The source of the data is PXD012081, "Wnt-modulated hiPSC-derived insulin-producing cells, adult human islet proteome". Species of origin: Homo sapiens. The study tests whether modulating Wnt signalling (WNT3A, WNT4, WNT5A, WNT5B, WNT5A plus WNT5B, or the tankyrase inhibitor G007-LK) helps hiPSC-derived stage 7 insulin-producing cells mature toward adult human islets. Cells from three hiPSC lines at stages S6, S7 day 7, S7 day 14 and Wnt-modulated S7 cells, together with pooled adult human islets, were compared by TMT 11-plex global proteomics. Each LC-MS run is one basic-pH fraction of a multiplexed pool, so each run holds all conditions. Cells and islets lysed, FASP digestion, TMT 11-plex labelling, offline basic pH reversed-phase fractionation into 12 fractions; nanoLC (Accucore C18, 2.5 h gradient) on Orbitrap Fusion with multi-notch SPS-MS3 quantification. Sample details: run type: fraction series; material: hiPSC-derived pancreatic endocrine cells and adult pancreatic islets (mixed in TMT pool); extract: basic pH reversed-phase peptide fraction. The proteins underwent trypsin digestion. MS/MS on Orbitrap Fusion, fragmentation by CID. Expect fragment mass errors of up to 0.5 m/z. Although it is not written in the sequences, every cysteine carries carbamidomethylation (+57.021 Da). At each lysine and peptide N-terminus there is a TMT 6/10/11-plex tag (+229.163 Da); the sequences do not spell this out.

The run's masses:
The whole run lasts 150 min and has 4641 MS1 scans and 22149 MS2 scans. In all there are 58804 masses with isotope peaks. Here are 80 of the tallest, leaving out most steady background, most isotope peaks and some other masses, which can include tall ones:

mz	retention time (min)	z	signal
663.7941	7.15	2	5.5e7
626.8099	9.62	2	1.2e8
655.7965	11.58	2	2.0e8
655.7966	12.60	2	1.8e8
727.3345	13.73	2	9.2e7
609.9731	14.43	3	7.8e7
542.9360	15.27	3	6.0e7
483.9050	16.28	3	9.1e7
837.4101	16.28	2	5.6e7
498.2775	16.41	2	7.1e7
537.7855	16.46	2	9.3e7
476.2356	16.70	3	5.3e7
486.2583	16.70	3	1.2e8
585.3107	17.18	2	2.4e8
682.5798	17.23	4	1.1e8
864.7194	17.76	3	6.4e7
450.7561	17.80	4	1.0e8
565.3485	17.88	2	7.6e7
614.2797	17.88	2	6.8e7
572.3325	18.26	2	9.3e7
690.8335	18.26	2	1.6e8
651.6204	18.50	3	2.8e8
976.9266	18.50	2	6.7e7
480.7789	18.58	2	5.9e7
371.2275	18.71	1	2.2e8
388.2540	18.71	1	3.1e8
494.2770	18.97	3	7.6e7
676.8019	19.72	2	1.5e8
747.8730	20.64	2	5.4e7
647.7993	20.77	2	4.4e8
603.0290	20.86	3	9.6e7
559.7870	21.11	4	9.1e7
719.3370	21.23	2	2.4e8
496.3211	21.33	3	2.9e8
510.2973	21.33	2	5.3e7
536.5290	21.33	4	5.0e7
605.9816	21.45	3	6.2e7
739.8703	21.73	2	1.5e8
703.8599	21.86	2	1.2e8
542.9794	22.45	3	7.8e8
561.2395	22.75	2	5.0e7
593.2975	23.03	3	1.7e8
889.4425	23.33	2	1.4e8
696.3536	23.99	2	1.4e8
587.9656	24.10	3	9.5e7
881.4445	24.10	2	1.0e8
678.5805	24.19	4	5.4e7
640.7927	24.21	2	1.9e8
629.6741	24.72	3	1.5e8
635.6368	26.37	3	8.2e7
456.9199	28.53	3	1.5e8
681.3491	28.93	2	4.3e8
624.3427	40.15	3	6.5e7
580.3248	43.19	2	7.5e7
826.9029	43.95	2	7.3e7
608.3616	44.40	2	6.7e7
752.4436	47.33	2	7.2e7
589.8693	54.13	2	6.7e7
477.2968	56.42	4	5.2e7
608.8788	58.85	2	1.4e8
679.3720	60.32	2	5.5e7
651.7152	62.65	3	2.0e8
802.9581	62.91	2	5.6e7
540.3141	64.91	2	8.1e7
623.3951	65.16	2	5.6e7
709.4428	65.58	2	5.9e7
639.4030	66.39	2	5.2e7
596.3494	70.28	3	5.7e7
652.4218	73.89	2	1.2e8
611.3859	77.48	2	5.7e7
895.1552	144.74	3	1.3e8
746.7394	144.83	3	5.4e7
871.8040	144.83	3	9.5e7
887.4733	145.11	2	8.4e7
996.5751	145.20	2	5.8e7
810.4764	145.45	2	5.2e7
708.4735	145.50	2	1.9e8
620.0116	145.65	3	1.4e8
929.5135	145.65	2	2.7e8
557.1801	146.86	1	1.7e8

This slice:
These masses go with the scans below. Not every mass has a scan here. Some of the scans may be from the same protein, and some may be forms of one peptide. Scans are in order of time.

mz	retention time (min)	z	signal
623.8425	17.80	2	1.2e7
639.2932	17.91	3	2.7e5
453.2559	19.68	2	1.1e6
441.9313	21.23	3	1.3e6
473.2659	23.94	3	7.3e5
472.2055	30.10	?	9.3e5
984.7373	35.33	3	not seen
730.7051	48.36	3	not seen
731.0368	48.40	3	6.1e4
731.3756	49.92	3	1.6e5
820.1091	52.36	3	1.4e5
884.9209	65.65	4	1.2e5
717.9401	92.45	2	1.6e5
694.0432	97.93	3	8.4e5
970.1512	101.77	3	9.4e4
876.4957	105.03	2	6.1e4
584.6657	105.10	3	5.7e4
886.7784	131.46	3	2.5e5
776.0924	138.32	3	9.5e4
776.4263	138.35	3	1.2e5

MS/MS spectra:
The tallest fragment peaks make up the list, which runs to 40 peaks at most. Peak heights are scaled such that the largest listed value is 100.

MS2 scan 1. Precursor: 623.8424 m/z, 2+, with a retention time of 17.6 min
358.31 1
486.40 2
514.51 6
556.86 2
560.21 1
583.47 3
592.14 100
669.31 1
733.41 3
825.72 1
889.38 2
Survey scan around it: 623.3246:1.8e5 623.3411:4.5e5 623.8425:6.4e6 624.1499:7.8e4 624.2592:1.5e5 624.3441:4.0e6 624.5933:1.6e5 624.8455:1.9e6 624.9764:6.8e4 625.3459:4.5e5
Annotation: 733.41 -> y6 | 514.51 -> b3 +QGV | 486.40 -> a3 | 583.47 -> a4
Likeliest peptide: QGVPM[+15.9949]NSLR
Est. probability: 0.90

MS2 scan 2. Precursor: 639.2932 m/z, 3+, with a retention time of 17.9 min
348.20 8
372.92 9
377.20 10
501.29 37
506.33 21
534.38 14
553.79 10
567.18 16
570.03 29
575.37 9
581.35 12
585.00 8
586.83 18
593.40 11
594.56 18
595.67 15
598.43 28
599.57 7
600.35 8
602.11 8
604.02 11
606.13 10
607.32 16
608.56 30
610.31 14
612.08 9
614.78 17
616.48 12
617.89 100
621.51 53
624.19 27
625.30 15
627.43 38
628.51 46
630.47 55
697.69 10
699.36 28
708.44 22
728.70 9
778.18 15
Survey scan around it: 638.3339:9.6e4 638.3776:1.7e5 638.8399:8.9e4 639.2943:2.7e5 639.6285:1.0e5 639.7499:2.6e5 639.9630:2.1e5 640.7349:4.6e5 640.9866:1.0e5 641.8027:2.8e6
Annotation: 377.20 -> y3 +DSR | 778.18 -> y7 | 708.44 -> y13++ | 501.29 -> b3 +GVD | 348.20 -> b5++ +PP | 534.38 -> b8++ +PCD | 570.03 -> b9++ +A | 598.43 -> b4 or b10++
Likeliest peptide: GVDPPPCDAGTDQDSR
Est. probability: 0.90

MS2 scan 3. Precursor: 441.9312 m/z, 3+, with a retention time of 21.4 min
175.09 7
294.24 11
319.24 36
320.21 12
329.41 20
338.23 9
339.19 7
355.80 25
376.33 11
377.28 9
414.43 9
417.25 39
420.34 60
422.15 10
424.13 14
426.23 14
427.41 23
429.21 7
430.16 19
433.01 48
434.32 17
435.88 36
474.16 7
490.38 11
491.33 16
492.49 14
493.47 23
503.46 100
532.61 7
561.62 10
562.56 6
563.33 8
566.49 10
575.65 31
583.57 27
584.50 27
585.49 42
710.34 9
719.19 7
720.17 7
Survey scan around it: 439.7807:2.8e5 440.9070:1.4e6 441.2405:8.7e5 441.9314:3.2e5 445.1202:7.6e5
Annotation: 175.09 -> y1 +R | 319.24 -> y3 +GS | 434.32 -> y4 +D | 491.33 -> y5 +G | 294.24 -> b1++ +K | 503.46 -> b5++ | 575.65 -> b7++ +GS | 566.49 -> b7-H2O++ | 417.25 -> b3++ or y4-NH3
Likeliest peptide: KVFGDGSR
Est. probability: 0.99

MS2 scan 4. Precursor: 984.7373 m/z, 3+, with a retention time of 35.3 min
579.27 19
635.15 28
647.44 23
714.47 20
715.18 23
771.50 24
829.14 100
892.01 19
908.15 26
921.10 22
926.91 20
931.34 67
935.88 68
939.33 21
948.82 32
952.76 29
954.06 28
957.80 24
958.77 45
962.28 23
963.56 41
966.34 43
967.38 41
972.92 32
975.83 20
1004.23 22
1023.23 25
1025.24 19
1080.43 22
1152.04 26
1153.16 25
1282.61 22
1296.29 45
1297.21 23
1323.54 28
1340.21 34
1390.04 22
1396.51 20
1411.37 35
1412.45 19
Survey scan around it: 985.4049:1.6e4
Annotation: 908.15 -> y7 | 1296.29 -> y11 | 1411.37 -> y12 +D | 579.27 -> b3 +HLV | 1025.24 -> b7 | 635.15 -> b9++ +QD | 715.18 -> b10++ +C | 771.50 -> b11++ +L | 829.14 -> b12++ +D | 958.77 -> b15++ +GSD | 1023.23 -> b16++ +E | 1080.43 -> b17++ +D | 1282.61 -> b20++ +DCE | 1340.21 -> b21++ +D | 1297.21 -> y11 iso1 | 1412.45 -> y12 iso1
Likeliest peptide: HLVCNGDQDCLDGSDEDDCEDVR
Est. probability: 0.99

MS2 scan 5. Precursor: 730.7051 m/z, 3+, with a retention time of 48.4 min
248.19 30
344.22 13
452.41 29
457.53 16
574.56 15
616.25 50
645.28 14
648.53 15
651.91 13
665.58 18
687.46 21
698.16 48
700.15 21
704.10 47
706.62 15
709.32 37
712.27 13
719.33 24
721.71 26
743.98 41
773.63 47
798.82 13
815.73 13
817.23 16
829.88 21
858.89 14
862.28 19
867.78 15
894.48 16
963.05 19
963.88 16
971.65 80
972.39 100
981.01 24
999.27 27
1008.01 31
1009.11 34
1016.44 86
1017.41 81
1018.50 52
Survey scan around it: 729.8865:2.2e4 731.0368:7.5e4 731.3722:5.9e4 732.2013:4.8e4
Annotation: 645.28 -> y3 +LRK | 452.41 -> y5++ +EE | 574.56 -> y7++ +ED | 687.46 -> y9++ +PE | 743.98 -> y10++ +L | 704.10 -> b4 | 817.23 -> b5 +L | 773.63 -> b11++ | 829.88 -> b12++ +L
Likeliest peptide: QCADLPEEDEELRK
Est. probability: 0.90

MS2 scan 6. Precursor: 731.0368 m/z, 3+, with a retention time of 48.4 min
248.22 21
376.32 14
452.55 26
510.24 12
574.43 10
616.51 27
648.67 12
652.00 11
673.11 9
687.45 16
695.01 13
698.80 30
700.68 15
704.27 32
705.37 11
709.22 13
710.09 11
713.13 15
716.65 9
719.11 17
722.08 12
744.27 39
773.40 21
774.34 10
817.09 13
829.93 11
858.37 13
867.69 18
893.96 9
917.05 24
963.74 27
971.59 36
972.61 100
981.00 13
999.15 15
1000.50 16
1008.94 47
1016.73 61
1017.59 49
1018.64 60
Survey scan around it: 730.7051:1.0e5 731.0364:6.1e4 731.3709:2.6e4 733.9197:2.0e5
Relative to scan 5, this peptide measures about 1.00 Da heavier. Recurring here: scan 5's y7++, y9++ and y10++.
Annotation: 376.32 -> y1 +K | 1018.64 -> y6 | 574.43 -> y7++ +E | 687.45 -> y9++ +PE | 744.27 -> y10++ +L | 917.05 -> y13++ +CAD | 709.22 -> b10++ | 1000.50 -> y6-H2O
Likeliest peptide: Q[+0.9840]CADLPEEDEELRK
Est. probability: 0.75
Could also be: QCADLPEEDEELRK at M+1 0.10

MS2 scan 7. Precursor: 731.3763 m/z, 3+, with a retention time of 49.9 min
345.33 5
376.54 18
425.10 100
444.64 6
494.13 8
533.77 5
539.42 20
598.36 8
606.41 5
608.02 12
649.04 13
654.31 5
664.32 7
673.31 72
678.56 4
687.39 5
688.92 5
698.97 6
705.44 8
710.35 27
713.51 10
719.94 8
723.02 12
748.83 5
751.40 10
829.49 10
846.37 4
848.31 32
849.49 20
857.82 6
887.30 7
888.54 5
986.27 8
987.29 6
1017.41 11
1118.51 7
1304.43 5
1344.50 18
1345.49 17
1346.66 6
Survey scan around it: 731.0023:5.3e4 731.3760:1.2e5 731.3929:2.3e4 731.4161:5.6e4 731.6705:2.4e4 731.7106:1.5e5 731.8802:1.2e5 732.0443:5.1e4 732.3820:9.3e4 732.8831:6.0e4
Annotation: 539.42 -> y2 +YK | 654.31 -> y3 +D | 751.40 -> y4 +P | 848.31 -> y5 +P | 425.10 -> y5++ | 688.92 -> y10++ | 687.39 -> b4 | 887.30 -> b6 +EA | 986.27 -> b7 +V | 494.13 -> b7++ | 608.02 -> b9++ +DN | 1344.50 -> b10 +E | 673.31 -> b10++ | 849.49 -> y5 iso1 | 987.29 -> b7 iso1 | 1345.49 -> b10 iso1
Likeliest peptide: EVQTEAVDNEPPDYK
Est. probability: 0.99

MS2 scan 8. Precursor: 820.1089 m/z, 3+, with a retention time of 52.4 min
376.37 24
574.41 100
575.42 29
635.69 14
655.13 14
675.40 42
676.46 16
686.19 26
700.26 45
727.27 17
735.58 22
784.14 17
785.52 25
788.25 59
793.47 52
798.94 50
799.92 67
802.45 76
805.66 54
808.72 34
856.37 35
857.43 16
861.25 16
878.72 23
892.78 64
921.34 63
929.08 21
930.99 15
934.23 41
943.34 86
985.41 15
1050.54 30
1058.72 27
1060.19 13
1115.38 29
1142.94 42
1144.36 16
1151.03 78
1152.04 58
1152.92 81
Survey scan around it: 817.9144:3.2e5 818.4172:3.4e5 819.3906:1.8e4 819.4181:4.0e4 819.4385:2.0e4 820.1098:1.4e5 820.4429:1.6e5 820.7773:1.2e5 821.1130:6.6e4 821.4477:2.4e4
Annotation: 376.37 -> y1 +K | 574.41 -> y3 +PT | 675.40 -> y4 +T | 861.25 -> y5 +W | 1058.72 -> y15++ | 727.27 -> b4 | 856.37 -> b5 +E | 635.69 -> b8++ +QRE | 700.26 -> b9++ +E | 735.58 -> b10++ +A | 892.78 -> b12++ +QW | 943.34 -> b13++ +T | 575.42 -> y3 iso1 | 676.46 -> y4 iso1 | 857.43 -> b5 iso1
Likeliest peptide: LQQQEQREEAQWTPTK
Est. probability: 0.99

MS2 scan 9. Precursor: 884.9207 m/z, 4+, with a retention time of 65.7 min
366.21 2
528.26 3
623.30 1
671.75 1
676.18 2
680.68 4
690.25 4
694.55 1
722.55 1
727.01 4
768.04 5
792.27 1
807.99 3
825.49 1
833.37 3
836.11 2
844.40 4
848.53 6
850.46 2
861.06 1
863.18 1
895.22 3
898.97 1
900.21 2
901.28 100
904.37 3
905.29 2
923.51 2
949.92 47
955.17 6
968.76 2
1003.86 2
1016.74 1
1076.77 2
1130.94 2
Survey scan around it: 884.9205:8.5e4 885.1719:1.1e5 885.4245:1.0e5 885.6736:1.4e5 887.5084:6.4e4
Annotation: nothing assigned
Likeliest peptide: no confident match

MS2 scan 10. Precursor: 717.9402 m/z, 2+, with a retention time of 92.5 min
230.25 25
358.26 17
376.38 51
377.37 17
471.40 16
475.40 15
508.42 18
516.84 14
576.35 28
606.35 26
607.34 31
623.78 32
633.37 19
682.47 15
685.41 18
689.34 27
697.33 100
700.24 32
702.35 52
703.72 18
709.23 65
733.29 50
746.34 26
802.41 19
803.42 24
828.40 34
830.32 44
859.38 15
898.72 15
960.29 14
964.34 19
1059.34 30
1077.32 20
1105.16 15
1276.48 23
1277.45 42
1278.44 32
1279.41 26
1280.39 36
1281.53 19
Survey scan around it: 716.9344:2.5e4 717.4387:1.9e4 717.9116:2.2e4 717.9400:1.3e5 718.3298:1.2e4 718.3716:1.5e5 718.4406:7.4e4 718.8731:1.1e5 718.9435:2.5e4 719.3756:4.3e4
Annotation: 376.38 -> y1 +K | 633.37 -> y3 +QE | 746.34 -> y4 +I | 859.38 -> y5 +I | 576.35 -> b3 +FAQ | 689.34 -> b4 +I | 802.41 -> b5 +I | 1059.34 -> b7 +QE | 358.26 -> y1-H2O | 709.23 -> precursor-H2O++
Likeliest peptide: FAQIIQEK
Est. probability: 0.80

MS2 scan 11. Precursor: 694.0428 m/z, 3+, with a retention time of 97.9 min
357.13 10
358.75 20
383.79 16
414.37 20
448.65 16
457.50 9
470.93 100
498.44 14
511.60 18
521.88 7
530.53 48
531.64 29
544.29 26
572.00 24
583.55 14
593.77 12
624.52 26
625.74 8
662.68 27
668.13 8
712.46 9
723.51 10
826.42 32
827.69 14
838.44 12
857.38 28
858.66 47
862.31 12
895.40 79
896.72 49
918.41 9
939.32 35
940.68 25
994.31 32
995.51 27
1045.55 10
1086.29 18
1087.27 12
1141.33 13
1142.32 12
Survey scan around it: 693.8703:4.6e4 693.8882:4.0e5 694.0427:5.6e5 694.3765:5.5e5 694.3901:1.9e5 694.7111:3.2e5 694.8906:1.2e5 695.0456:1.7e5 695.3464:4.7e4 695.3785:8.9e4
Annotation: 624.52 -> y5 | 723.51 -> y6 +V | 838.44 -> y7 +D | 895.40 -> y8 +G | 448.65 -> y8++ | 994.31 -> y9 +V | 862.31 -> y15++ | 712.46 -> b4 | 826.42 -> b5 +N | 939.32 -> b6 +L | 593.77 -> b8++ +FV | 918.41 -> b14++
Likeliest peptide: QPQENLFVGDVLQHAR
Est. probability: 0.99

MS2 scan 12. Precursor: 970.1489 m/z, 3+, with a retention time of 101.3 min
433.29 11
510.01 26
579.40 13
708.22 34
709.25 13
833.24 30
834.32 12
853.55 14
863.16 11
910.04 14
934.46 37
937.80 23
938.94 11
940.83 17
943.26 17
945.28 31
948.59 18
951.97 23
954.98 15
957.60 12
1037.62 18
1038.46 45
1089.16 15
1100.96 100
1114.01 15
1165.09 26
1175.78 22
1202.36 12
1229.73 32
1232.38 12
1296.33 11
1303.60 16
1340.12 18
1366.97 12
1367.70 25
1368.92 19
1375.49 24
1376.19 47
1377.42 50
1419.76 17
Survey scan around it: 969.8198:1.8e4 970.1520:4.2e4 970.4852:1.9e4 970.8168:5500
Annotation: 579.40 -> y4 | 708.22 -> y5 +E | 853.55 -> y11++ | 910.04 -> y12++ +L | 945.28 -> y13++ +A | 1038.46 -> y15++ +NA | 1175.78 -> y17++ +CD | 1232.38 -> y18++ +I | 1296.33 -> y19++ +Q | 833.24 -> b5 | 1100.96 -> b15++ | 1165.09 -> b16++ +E | 1229.73 -> b17++ +E | 1303.60 -> b18++ +F | 1366.97 -> b19++ +Q | 433.29 -> y3-NH3 | 709.25 -> y5 iso1 | 834.32 -> b5 iso1
Likeliest peptide: SQICDNAALYAQKYDEEFQR at M+1
Est. probability: 0.50
Could also be: SQICDN[+0.9840]AALYAQKYDEEFQR 0.30
The extra dalton could be deamidation or an isotope peak.

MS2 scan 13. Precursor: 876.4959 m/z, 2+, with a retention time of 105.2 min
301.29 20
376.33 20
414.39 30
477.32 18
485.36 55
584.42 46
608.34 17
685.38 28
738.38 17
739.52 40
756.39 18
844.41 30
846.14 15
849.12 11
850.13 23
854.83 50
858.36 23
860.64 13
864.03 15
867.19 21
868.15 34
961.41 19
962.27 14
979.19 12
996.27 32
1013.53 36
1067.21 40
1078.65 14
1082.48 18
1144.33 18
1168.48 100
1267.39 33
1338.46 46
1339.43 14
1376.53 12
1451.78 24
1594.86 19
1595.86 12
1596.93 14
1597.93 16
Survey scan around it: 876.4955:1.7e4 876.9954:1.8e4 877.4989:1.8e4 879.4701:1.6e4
Annotation: 376.33 -> y1 +K | 477.32 -> y2 +T | 608.34 -> y3 +M | 739.52 -> y4 +M | 996.27 -> y6 +QE | 1067.21 -> y7 +A | 1168.48 -> y8 +T | 1267.39 -> y9 +V | 1338.46 -> y10 +A | 1451.78 -> y11 +I | 301.29 -> b1 +A | 414.39 -> b2 +I | 485.36 -> b3 +A | 584.42 -> b4 +V | 685.38 -> b5 +T | 756.39 -> b6 +A | 1013.53 -> b8 +QE | 1144.33 -> b9 +M | 1376.53 -> b11 +MT | 738.38 -> b6-H2O | 1339.43 -> y10 iso1
Likeliest peptide: AIAVTAQEMMTK
Est. probability: 0.99

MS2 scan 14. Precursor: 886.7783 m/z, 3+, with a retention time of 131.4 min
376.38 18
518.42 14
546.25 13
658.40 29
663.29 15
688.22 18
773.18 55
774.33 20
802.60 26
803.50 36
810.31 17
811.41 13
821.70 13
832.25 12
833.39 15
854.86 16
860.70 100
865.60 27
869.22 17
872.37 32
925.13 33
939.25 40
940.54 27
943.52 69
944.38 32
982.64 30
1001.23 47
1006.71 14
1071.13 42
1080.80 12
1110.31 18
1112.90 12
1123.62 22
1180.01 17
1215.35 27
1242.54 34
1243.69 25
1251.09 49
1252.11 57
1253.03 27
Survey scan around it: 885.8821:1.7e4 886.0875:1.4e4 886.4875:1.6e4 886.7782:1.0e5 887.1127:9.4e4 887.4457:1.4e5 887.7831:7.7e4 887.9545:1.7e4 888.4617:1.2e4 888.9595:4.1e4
Annotation: 810.31 -> y6 | 939.25 -> y7 +E | 821.70 -> y11++ | 943.52 -> y13++ +LM | 1001.23 -> y14++ +D | 1180.01 -> y17++ +IED | 658.40 -> b4 | 773.18 -> b5 +D | 688.22 -> b8++ +LMK | 802.60 -> b10++ +TE | 860.70 -> b11++ +D | 925.13 -> b12++ +E | 1006.71 -> b13++ +Y | 1071.13 -> b14++ +E | 1242.54 -> b17++ +TLE | 1112.90 -> b15-NH3++ or b15-H2O++ | 774.33 -> b5 iso1
Likeliest peptide: AIEDDLMKTEDEYETLER
Est. probability: 0.99

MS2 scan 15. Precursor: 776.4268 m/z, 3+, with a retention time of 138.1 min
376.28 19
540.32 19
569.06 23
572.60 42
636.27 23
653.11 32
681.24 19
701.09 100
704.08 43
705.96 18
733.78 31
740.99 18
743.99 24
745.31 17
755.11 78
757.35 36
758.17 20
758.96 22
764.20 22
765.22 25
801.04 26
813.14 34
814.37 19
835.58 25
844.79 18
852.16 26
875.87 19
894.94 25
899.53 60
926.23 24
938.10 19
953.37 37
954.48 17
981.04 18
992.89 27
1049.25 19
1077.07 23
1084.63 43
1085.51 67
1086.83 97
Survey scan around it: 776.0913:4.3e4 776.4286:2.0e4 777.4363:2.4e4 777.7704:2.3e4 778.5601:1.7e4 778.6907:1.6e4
Annotation: 813.14 -> y7 | 926.23 -> y8 +L | 992.89 -> y15++ | 572.60 -> b6++ | 636.27 -> b7++ +Q | 701.09 -> b8++ +E | 801.04 -> b10++ +LS | 844.79 -> b11++ +S | 953.37 -> b13++ +FA | 757.35 -> b3 or b9++
Likeliest peptide: IKGPCEQELSSFAVFR at M+1
Est. probability: 0.99

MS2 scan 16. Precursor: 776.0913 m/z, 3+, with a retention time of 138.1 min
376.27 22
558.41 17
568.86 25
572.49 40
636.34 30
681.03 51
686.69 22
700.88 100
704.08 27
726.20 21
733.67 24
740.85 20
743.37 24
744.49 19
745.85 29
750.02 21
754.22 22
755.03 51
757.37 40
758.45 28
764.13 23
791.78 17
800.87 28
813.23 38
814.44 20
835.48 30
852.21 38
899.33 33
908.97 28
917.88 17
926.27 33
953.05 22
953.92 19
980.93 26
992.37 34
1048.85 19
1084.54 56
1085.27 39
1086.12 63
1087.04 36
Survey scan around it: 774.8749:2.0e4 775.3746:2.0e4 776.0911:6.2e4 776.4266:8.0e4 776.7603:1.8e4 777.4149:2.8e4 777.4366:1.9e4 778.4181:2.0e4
Annotation: 726.20 -> y6 | 813.23 -> y7 +S | 926.27 -> y8 +L | 992.37 -> y15++ | 572.49 -> b6++ | 636.34 -> b7++ +Q | 700.88 -> b8++ +E | 800.87 -> b10++ +LS | 917.88 -> b12++ +SF | 791.78 -> b10-H2O++ | 835.48 -> b11-H2O++ | 908.97 -> b12-H2O++ | 757.37 -> b3 or b9++
Likeliest peptide: IKGPCEQELSSFAVFR
Est. probability: 0.99

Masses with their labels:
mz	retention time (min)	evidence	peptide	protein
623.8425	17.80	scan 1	QGVPM[+15.9949]NSLR	SUMO1
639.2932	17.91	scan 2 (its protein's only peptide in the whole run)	GVDPPPCDAGTDQDSR	TM7SF3 (rests on one peptide)
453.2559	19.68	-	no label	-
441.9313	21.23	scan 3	KVFGDGSR	INA
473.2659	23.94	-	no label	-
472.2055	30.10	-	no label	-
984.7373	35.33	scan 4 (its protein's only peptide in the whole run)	HLVCNGDQDCLDGSDEDDCEDVR	C8A (rests on one peptide)
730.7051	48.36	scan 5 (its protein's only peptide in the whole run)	QCADLPEEDEELRK	VPS18 (rests on one peptide)
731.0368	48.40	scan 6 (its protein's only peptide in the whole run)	Q[+0.9840]CADLPEEDEELRK (modification uncertain)	VPS18 (rests on one peptide)
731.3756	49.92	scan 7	EVQTEAVDNEPPDYK	FILIP1L
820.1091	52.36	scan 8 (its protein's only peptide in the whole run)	LQQQEQREEAQWTPTK	CEP170 (rests on one peptide)
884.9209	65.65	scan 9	no label	-
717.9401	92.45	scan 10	FAQIIQEK (uncertain)	AKAP9, if the peptide is right
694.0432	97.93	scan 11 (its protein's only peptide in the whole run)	QPQENLFVGDVLQHAR	B3GNT7 (rests on one peptide)
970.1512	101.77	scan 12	SQICDNAALYAQKYDEEFQR at M+1 (uncertain)	CSE1L
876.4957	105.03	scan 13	AIAVTAQEMMTK	TLN2
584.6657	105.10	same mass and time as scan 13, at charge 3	AIAVTAQEMMTK	TLN2
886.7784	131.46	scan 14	AIEDDLMKTEDEYETLER	FILIP1L
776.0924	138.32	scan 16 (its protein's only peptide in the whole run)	IKGPCEQELSSFAVFR	KMT2D (rests on one peptide)
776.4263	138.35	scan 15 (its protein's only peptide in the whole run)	IKGPCEQELSSFAVFR at M+1	KMT2D (rests on one peptide)

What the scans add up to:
- Scans 7 and 14: 2 peptides of Filamin A-interacting protein 1-like (FILIP1L, Q4L180). These scans cover residues 644-661 and 799-813 of its 1135 residues.